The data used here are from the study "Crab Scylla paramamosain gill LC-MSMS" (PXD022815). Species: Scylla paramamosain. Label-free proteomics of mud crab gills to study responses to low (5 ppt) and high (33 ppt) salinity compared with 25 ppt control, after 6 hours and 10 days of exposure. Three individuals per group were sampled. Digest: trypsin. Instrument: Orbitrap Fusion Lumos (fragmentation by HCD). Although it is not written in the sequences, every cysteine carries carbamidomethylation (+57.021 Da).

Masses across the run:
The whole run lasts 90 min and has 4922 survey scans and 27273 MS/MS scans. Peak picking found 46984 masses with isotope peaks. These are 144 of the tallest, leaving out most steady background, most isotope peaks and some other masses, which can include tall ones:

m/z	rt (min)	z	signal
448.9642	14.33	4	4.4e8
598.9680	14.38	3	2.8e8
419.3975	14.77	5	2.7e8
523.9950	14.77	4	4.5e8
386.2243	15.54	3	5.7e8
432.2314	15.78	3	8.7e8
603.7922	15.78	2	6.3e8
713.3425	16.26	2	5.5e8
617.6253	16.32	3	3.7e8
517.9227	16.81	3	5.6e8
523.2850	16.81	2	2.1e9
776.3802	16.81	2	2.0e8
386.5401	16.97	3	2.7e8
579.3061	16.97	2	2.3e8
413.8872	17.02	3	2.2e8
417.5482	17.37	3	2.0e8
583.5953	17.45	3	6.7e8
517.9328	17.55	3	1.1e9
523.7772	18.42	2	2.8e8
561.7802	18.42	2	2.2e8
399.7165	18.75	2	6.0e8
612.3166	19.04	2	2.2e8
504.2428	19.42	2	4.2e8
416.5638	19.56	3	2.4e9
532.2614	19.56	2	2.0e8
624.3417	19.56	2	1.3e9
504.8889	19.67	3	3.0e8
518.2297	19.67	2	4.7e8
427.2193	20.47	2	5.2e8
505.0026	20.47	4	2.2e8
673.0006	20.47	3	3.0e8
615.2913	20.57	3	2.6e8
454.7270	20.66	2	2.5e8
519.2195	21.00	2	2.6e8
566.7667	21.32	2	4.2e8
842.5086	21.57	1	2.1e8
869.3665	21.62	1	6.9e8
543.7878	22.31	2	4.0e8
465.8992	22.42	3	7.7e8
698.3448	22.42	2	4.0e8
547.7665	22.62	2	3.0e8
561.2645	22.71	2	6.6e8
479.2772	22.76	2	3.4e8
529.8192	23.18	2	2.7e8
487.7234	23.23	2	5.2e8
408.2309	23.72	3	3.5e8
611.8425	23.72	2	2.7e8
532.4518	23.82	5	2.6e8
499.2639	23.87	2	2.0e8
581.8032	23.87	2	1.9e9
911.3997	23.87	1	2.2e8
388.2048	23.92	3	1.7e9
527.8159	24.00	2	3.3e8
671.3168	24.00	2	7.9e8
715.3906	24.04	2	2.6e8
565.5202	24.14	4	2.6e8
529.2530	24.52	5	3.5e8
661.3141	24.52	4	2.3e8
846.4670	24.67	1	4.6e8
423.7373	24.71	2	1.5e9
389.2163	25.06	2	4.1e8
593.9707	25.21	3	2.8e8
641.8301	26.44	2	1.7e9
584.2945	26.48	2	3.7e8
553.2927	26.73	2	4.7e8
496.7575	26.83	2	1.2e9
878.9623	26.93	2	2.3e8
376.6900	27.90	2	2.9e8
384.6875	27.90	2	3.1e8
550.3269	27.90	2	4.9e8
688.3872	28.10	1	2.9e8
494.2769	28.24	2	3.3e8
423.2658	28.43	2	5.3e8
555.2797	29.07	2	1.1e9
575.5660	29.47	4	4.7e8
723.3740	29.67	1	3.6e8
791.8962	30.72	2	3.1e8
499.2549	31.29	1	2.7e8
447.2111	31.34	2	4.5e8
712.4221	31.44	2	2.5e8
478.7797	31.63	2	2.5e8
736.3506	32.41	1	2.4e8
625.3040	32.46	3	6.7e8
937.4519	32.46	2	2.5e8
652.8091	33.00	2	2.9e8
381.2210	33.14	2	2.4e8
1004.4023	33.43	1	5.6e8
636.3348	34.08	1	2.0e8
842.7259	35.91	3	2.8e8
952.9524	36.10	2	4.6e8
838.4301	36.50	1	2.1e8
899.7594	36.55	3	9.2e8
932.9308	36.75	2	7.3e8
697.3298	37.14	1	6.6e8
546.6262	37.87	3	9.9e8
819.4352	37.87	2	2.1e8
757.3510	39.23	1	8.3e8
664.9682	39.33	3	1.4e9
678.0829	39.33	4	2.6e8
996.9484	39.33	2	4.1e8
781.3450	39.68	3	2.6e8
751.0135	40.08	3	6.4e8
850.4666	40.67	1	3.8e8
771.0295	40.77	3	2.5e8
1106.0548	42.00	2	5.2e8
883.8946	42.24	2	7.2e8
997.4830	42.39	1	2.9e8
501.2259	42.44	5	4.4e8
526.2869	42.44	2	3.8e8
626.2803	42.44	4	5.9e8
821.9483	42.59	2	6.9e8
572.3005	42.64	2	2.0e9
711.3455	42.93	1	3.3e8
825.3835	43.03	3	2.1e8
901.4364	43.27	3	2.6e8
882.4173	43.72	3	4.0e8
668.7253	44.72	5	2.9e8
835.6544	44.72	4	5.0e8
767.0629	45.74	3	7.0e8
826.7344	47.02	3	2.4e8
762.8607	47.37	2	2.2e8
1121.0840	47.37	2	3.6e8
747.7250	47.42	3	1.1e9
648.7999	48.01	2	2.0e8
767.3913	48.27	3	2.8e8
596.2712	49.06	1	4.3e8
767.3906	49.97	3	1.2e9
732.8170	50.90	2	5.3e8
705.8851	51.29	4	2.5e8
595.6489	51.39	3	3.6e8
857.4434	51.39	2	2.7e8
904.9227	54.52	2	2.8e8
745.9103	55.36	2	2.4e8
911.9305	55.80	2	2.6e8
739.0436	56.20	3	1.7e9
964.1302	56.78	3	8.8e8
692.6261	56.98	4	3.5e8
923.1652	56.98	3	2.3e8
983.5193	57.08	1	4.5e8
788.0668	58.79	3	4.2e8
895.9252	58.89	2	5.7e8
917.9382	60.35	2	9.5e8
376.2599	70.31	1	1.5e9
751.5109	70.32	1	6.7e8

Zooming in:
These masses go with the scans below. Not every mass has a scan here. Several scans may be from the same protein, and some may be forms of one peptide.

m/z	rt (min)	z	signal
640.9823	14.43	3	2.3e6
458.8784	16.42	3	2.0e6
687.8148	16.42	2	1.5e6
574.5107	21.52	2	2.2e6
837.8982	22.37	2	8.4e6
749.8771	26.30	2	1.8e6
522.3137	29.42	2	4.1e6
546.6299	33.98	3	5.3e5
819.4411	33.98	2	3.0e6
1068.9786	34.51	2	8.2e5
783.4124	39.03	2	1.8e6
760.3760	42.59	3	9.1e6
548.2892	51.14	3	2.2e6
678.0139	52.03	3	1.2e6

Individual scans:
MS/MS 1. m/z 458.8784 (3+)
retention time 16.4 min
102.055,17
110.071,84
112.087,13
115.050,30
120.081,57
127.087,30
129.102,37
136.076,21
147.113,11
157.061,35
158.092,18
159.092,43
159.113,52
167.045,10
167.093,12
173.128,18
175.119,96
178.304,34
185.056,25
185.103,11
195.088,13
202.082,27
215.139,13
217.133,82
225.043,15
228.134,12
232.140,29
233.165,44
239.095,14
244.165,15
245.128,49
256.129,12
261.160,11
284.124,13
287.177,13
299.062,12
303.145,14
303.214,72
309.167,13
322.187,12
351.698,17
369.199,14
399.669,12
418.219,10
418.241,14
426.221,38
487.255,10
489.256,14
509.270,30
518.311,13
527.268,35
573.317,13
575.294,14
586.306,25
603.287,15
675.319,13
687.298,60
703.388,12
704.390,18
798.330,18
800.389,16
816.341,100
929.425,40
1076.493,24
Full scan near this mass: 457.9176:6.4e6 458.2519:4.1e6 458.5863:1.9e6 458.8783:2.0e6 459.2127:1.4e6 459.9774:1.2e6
What each peak is: 175.12: y1 | 232.14: y2 | 369.20: y3 | 185.10: y3++ | 426.22: y4 | 527.27: y5 | 687.30: y6 | 816.34: y7 | 929.43: y8 | 1076.49: y9 | 202.08: b2 | 158.09: y1-NH3 | 798.33: y7-H2O | 399.67: y7-H2O++ | 185.06: b2-NH3 | 167.09: int GH-CO | 195.09: int GH | 217.13: int PF-CO | 233.17: int FI-CO | 245.13: int PF | 261.16: int FI | 487.26: int PFIE | 102.06: Imm-E | 110.07: Imm-H | 112.09: Imm-R-NH3 | 120.08: Imm-F
Peptide matches:
- SNPFIECTGHGR (prob. 99%)
Source protein: Collagen IV NC1 domain-containing protein (O3P69_006572, A0AAW0U336)

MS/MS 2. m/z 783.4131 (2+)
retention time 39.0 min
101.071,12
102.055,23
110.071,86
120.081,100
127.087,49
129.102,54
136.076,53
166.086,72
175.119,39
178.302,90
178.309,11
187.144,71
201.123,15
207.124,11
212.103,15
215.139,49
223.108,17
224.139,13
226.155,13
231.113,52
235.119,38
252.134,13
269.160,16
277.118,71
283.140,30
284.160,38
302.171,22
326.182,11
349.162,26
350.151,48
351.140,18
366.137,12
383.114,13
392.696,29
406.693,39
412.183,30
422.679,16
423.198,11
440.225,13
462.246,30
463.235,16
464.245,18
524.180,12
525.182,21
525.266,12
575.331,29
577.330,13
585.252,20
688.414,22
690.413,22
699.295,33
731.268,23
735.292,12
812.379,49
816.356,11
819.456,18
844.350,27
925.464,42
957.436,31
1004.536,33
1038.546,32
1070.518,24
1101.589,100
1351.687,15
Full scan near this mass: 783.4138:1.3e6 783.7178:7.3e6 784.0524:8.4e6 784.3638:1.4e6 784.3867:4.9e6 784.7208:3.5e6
What each peak is: 175.12: y1 | 464.25: y4 | 577.33: y5 | 690.41: y6 | 819.46: y7 | 1004.54: y9 | 1101.59: y10 | 1351.69: y12 | 215.14: b2 | 302.17: b3 | 284.16: b3-H2O | 187.14: a2 | 283.14: int PGQ | 412.18: int PGQE | 525.27: int PGQEI | 101.07: Imm-Q | 102.06: Imm-E | 136.08: Imm-Y
Peptide matches:
- TLSYPGQEILTTSR (prob. 99%)
Source protein: Uncharacterized protein (D2DT08)

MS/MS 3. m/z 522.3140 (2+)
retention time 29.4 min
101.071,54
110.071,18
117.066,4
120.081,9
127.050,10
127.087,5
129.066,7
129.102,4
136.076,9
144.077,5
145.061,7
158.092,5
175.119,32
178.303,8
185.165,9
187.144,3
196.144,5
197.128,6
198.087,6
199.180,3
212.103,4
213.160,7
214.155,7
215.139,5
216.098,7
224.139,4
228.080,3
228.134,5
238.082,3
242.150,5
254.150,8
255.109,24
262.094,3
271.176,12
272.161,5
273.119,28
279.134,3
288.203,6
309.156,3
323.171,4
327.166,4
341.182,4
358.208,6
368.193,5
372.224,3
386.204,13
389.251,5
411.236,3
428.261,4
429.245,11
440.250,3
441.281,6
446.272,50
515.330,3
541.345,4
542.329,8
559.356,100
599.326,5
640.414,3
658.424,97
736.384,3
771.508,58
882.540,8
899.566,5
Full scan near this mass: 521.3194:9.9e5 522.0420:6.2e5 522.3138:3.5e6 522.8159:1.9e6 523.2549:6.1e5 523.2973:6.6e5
What each peak is: 175.12: y1 | 288.20: y2 | 389.25: y3 | 446.27: y4 | 559.36: y5 | 658.42: y6 | 771.51: y7 | 899.57: y8 | 145.06: b2 | 273.12: b3 | 386.20: b4 | 158.09: y1-NH3 | 271.18: y2-NH3 | 372.22: y3-NH3 | 428.26: y4-H2O | 429.25: y4-NH3 | 541.35: y5-H2O | 542.33: y5-NH3 | 640.41: y6-H2O | 882.54: y8-NH3 | 441.28: y8-H2O++ | 127.05: b2-H2O | 255.11: b3-H2O | 368.19: b4-H2O | 117.07: a2 | 358.21: a4 | 185.17: int LV-CO | 187.14: int TI-CO | 197.13: int TI-H2O | 198.09: int SQ-H2O | 213.16: int LV | 214.16: int QL-CO | 215.14: int TI | 216.10: int SQ | 242.15: int QL | 254.15: int IGT-H2O | 272.16: int IGT | 101.07: Imm-Q
Peptide matches:
- GSQLVIGTIR (prob. 99%)
Source protein: Echinoderm microtubule-associated protein-like 2 (O3P69_016056, A0AAW0T9S6)

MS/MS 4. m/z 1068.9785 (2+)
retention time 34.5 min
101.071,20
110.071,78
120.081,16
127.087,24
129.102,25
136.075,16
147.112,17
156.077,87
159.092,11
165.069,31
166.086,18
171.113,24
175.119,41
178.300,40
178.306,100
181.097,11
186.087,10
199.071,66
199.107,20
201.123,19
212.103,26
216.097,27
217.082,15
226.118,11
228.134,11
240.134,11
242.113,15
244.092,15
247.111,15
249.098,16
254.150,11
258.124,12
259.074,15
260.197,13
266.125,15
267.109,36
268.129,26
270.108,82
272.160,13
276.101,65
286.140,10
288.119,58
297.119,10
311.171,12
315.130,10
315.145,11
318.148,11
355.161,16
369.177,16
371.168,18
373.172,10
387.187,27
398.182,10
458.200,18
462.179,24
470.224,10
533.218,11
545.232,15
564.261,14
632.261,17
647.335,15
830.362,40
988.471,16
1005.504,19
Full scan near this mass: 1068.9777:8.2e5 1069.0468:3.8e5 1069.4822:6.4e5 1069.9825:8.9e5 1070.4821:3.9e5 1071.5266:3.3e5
What each peak is: 156.08: y1 | 371.17: y3 | 458.20: y4 | 545.23: y5 | 632.26: y6 | 830.36: y8 | 217.08: b2 | 288.12: b3 | 387.19: b4 | 266.13: y2-H2O | 267.11: y2-NH3 | 199.07: b2-H2O | 270.11: b3-H2O | 369.18: b4-H2O | 470.22: b5-CH4SO | 254.15: int TAV-H2O | 268.13: int STP-H2O | 272.16: int TAV | 286.14: int STP | 318.15: int AVM[Oxidation] | 373.17: int PTSS | 462.18: int M[Oxidation]QW | 533.22: int M[Oxidation]QWA | 101.07: Imm-Q | 110.07: Imm-H | 159.09: Imm-W
Peptide matches:
- DTAVM[Oxidation]QWAVTSTPTSSSSQH (prob. 90%)
Source protein: Echinoderm microtubule-associated protein-like 2 (O3P69_016056, A0AAW0T9S6)

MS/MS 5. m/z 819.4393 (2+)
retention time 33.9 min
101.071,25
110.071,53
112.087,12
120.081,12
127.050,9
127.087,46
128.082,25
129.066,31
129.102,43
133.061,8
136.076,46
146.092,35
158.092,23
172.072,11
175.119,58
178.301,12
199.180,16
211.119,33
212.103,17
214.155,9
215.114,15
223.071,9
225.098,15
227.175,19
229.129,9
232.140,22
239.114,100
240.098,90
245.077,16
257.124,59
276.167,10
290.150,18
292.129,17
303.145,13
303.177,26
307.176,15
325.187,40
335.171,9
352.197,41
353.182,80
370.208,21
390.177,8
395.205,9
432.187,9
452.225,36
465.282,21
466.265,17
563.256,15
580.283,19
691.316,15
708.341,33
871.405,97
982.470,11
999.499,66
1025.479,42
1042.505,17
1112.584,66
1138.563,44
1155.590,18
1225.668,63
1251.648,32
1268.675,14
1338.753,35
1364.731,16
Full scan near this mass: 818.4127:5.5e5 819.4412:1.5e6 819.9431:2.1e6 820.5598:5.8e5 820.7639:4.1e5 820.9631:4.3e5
What each peak is: 175.12: y1 | 232.14: y2 | 395.21: y3 | 452.23: y4 | 580.28: y5 | 708.34: y6 | 871.41: y7 | 1042.51: y8 | 1155.59: y9 | 1268.68: y10 | 257.12: b2 | 370.21: b3 | 158.09: y1-NH3 | 215.11: y2-NH3 | 563.26: y5-NH3 | 691.32: y6-NH3 | 1025.48: y8-NH3 | 1138.56: y9-NH3 | 1251.65: y10-NH3 | 1364.73: y11-NH3 | 239.11: b2-H2O | 240.10: b2-NH3 | 352.20: b3-H2O | 353.18: b3-NH3 | 465.28: b4-H2O | 466.27: b4-NH3 | 1225.67: b10-H2O | 101.07: a1 | 229.13: a2 | 199.18: int IL-CO | 227.18: int IL | 292.13: int YQ | 307.18: int K[Carbamyl]Y-CO | 335.17: int K[Carbamyl]Y | 112.09: Imm-R-NH3 | 136.08: Imm-Y
Peptide matches:
- QQILLK[Carbamyl]YQQGYGR (prob. 85%)
Source protein: Annexin (O3P69_015822, A0AAW0T7Q6)

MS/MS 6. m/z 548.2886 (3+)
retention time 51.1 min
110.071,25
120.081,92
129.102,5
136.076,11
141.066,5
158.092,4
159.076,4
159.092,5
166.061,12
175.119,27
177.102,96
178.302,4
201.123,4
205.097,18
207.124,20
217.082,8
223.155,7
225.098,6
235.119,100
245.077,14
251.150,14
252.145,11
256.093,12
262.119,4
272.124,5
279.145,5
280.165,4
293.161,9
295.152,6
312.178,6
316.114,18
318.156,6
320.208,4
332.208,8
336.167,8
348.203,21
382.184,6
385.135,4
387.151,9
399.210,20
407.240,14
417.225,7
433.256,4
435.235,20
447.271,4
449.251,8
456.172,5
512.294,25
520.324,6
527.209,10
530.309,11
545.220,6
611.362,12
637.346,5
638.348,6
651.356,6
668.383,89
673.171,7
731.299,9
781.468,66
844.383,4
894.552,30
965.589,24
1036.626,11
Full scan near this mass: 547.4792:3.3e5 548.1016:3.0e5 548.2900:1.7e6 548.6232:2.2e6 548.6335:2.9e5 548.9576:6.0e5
What each peak is: 175.12: y1 | 312.18: y2 | 399.21: y3 | 512.29: y4 | 611.36: y5 | 668.38: y6 | 781.47: y7 | 894.55: y8 | 965.59: y9 | 1036.63: y10 | 205.10: b2 | 262.12: b3 | 158.09: y1-NH3 | 295.15: y2-NH3 | 382.18: y3-NH3 | 651.36: y6-NH3 | 731.30: b8-H2O | 844.38: b9-H2O | 177.10: a2 | 141.07: int GT-H2O | 159.08: int GT | 201.12: int LS | 217.08: int TD | 225.10: int SH | 245.08: int DE | 272.12: int EAA | 316.11: int DEA | 387.15: int DEAA | 110.07: Imm-H | 120.08: Imm-F
Peptide matches:
- GFGTDEAAIIGVLSHR (prob. 99%)
Source protein: Annexin (O3P69_015822, A0AAW0T7Q6)

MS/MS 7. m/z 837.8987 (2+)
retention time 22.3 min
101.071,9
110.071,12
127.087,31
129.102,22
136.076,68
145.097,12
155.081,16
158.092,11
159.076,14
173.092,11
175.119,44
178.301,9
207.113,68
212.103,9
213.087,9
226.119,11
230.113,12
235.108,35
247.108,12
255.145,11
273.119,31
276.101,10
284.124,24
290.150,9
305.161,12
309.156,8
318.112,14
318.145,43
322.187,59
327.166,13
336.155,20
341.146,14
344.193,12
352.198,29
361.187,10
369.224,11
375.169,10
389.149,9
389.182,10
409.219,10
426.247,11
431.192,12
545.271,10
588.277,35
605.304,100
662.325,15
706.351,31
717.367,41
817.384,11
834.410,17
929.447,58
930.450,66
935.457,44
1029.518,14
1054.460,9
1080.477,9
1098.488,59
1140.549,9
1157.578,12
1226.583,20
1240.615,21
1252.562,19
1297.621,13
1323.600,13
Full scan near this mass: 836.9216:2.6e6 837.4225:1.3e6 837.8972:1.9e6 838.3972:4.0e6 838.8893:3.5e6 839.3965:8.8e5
What each peak is: 175.12: y1 | 369.22: y3 | 426.25: y4 | 717.37: y6 | 929.45: y8 | 159.08: b2 | 273.12: b3 | 158.09: y1-NH3 | 255.15: y2-NH3 | 352.20: y3-NH3 | 409.22: y4-NH3 | 318.15: int YGP | 341.15: int PDQ | 375.17: int VM[Oxidation]Q | 101.07: Imm-Q | 136.08: Imm-Y | 930.45: y8 iso1
Peptide matches:
- TGNVM[Oxidation]QVPDQYGPPR (prob. 99%)
Source protein: Echinoderm microtubule-associated protein-like 2 (O3P69_016056, A0AAW0T9S6)

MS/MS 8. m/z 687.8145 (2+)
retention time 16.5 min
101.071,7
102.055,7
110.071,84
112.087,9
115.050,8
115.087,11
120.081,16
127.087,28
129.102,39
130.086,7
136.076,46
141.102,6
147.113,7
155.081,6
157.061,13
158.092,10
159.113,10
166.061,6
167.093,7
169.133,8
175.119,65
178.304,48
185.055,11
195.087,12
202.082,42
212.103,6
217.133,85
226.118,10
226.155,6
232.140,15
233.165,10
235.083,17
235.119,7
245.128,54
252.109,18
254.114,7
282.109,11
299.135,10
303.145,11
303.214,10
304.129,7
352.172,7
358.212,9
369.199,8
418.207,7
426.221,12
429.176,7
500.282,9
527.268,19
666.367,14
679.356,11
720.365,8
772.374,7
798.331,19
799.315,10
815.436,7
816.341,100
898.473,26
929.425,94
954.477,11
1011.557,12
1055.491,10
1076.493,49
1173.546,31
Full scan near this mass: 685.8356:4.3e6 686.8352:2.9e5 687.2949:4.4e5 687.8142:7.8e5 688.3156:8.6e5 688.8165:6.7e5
Same neutral mass as scan 1, in a different charge state and at about the same time. Shared peaks include scan 1's y1, y2, y3, y4, y5, y7, y8 and y9.
What each peak is: 175.12: y1 | 232.14: y2 | 369.20: y3 | 426.22: y4 | 527.27: y5 | 816.34: y7 | 929.43: y8 | 1076.49: y9 | 1173.55: y10 | 202.08: b2 | 299.14: b3 | 158.09: y1-NH3 | 352.17: y3-NH3 | 798.33: y7-H2O | 799.32: y7-NH3 | 185.06: b2-NH3 | 282.11: b3-NH3 | 429.18: b4-NH3 | 167.09: int GH-CO | 195.09: int GH | 212.10: int NP | 217.13: int PF-CO | 245.13: int PF | 252.11: int GHG | 358.21: int PFI | 102.06: Imm-E | 110.07: Imm-H | 112.09: Imm-R-NH3 | 120.08: Imm-F
Peptide matches:
- SNPFIECTGHGR (prob. 99%)
Source protein: Collagen IV NC1 domain-containing protein (O3P69_006572, A0AAW0U336)

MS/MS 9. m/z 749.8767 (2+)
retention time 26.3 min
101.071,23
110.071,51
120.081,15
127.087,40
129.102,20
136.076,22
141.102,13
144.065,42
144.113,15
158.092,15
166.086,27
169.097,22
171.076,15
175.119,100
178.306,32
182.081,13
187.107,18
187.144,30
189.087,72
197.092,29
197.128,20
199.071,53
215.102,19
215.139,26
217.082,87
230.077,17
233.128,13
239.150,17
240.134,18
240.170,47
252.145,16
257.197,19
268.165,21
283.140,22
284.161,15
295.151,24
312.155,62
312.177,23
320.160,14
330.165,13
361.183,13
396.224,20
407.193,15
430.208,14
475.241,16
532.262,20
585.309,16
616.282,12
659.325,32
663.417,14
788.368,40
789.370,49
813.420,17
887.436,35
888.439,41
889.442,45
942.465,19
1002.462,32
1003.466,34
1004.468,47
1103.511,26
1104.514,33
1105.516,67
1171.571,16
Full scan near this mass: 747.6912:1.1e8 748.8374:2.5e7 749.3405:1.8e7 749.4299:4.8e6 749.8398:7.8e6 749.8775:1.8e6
What each peak is: 175.12: y1 | 585.31: y5 | 813.42: y7 | 942.47: y8 | 1171.57: y10 | 144.07: b1 | 215.10: b2 | 158.09: y1-NH3 | 197.09: b2-H2O | 187.11: a2 | 101.07: Imm-Q | 110.07: Imm-H
Peptide matches:
- [Acetyl]-TALTQEEVATHTR (prob. 98%)
Source protein: Kinesin light chain (O3P69_013283, A0AAW0TZM4)

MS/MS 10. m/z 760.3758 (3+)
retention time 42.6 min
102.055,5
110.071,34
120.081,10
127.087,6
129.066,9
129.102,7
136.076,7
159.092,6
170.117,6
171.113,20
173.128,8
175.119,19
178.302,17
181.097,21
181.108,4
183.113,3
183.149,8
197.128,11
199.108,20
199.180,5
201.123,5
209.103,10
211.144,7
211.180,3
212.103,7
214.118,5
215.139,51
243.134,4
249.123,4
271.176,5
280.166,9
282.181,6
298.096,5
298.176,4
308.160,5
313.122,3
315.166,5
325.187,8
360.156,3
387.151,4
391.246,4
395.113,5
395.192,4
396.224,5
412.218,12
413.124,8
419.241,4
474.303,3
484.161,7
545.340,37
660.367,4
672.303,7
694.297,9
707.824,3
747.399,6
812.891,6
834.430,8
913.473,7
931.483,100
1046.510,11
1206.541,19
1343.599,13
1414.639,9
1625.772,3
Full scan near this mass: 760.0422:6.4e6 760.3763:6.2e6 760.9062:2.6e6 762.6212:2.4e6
What each peak is: 175.12: y1 | 474.30: y4 | 545.34: y5 | 660.37: y6 | 747.40: y7 | 834.43: y8 | 931.48: y9 | 1046.51: y10 | 1206.54: y11 | 1343.60: y12 | 672.30: y12++ | 1414.64: y13 | 707.82: y13++ | 812.89: y15++ | 243.13: b2 | 271.18: y2-NH3 | 913.47: y9-H2O | 102.06: a1 | 215.14: a2 | 171.11: int PT-CO | 173.13: int TV-CO | 181.10: int PT-H2O | 181.11: int AH-CO | 183.11: int TV-H2O | 183.15: int IP-CO | 199.11: int PT | 201.12: int TV | 209.10: int AH | 211.14: int IP | 212.10: int NP | 214.12: int VN | 280.17: int PTV-H2O | 282.18: int PLA | 298.10: int HC | 298.18: int PTV | 315.17: int TVN | 325.19: int NPL | 387.15: int DPSS | 396.22: int NPLA | 412.22: int PTVN | 413.12: int HCD | 419.24: int PLAH | 484.16: int AHCD | 694.30: int PLAHCD | 110.07: Imm-H
Peptide matches:
- EIPTVNPLAHCDPSSDASVLR via the M+1 peak (prob. 99%)
Source protein: Annexin (O3P69_015822, A0AAW0T7Q6)

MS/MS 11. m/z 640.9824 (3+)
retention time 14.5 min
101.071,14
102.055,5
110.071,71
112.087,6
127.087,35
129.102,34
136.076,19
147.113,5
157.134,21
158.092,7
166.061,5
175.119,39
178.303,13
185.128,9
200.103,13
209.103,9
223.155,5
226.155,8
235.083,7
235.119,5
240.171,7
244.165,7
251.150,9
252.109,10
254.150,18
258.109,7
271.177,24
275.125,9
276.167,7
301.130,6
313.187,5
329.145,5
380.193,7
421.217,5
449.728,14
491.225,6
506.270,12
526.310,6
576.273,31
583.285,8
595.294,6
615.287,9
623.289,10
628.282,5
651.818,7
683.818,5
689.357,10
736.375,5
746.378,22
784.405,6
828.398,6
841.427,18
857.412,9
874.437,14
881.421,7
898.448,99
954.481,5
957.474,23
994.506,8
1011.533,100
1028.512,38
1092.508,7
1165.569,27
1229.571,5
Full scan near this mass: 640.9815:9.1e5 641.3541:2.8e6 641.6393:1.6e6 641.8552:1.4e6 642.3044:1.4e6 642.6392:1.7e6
What each peak is: 175.12: y1 | 576.27: y5 | 689.36: y6 | 746.38: y7 | 874.44: y8 | 1092.51: y10 | 1229.57: y11 | 615.29: y11++ | 683.82: y12++ | 185.13: b2 | 313.19: b3 | 158.09: y1-NH3 | 857.41: y8-NH3 | 957.47: y9-CH4SO | 1028.51: y10-CH4SO | 1165.57: y11-CH4SO | 583.29: y11-CH4SO++ | 651.82: y12-CH4SO++ | 157.13: a2 | 329.15: int AQE | 380.19: int ELH | 101.07: Imm-Q | 102.06: Imm-E | 110.07: Imm-H | 112.09: Imm-R-NH3
Peptide matches:
- LAQELHHAM[Oxidation]QGIGTNER (prob. 99%)
Source protein: Annexin (O3P69_015822, A0AAW0T7Q6)

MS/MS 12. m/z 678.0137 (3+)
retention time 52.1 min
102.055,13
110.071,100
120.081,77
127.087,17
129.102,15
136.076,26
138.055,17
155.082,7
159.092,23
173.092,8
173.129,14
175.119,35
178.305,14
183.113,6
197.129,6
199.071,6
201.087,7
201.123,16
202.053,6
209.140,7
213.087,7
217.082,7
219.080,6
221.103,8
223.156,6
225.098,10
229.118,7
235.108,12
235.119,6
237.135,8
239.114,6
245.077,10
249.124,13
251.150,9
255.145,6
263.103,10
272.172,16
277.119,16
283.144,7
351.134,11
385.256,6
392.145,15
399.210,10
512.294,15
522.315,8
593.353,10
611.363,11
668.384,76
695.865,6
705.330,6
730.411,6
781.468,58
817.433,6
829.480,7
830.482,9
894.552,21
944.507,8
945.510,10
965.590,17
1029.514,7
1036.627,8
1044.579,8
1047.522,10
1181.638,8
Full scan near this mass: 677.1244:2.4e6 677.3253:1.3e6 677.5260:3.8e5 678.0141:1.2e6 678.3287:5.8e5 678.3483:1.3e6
Compared with scan 6, this peptide measures about 389.18 Da heavier. The peaks in common include that scan's y3, y4, y5, y6, y7, y8, y9 and y10.
What each peak is: 175.12: y1 | 399.21: y3 | 512.29: y4 | 611.36: y5 | 668.38: y6 | 781.47: y7 | 894.55: y8 | 965.59: y9 | 1036.63: y10 | 219.08: b2 | 593.35: y5-H2O | 155.08: b2-CH4SO | 173.09: int EA-CO | 173.13: int LS-CO | 183.11: int LS-H2O | 199.07: int TD-H2O | 201.09: int EA | 201.12: int LS | 217.08: int TD | 225.10: int SH | 245.08: int DE | 102.06: Imm-E | 110.07: Imm-H | 120.08: Imm-F
Peptide matches:
- AM[Oxidation]K[Carbamyl]GFGTDEAAIIGVLSHR (prob. 85%)
Source protein: Annexin (O3P69_015822, A0AAW0T7Q6)

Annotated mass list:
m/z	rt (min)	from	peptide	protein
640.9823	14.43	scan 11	LAQELHHAM[Oxidation]QGIGTNER	Annexin (A0AAW0T7Q6)
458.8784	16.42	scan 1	SNPFIECTGHGR	Collagen IV NC1 domain-containing protein (A0AAW0U336)
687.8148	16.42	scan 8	SNPFIECTGHGR	Collagen IV NC1 domain-containing protein (A0AAW0U336)
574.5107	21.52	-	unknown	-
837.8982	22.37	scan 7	TGNVM[Oxidation]QVPDQYGPPR	Echinoderm microtubule-associated protein-like 2 (A0AAW0T9S6)
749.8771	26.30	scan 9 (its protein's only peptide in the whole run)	[Acetyl]-TALTQEEVATHTR	Kinesin light chain (A0AAW0TZM4) (rests on one peptide)
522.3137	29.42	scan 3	GSQLVIGTIR	Echinoderm microtubule-associated protein-like 2 (A0AAW0T9S6)
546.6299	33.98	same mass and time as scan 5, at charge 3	QQILLK[Carbamyl]YQQGYGR	Annexin (A0AAW0T7Q6)
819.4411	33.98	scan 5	QQILLK[Carbamyl]YQQGYGR	Annexin (A0AAW0T7Q6)
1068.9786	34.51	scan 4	DTAVM[Oxidation]QWAVTSTPTSSSSQH	Echinoderm microtubule-associated protein-like 2 (A0AAW0T9S6)
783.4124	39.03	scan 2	TLSYPGQEILTTSR	Uncharacterized protein (D2DT08)
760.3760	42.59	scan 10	EIPTVNPLAHCDPSSDASVLR via the M+1 peak	Annexin (A0AAW0T7Q6)
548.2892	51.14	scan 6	GFGTDEAAIIGVLSHR	Annexin (A0AAW0T7Q6)
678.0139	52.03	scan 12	AM[Oxidation]K[Carbamyl]GFGTDEAAIIGVLSHR	Annexin (A0AAW0T7Q6)

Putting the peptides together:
- Scans 3, 4 and 7: 3 peptides of Echinoderm microtubule-associated protein-like 2 (O3P69_016056, A0AAW0T9S6). These scans cover residues 611-625, 632-641 and 924-943 of its 943 residues.
- Scans 5, 6, 10, 11 and 12: 5 peptides of Annexin (O3P69_015822, A0AAW0T7Q6). These scans cover residues 233-253, 255-273, 279-291 and 333-349 of its 558 residues.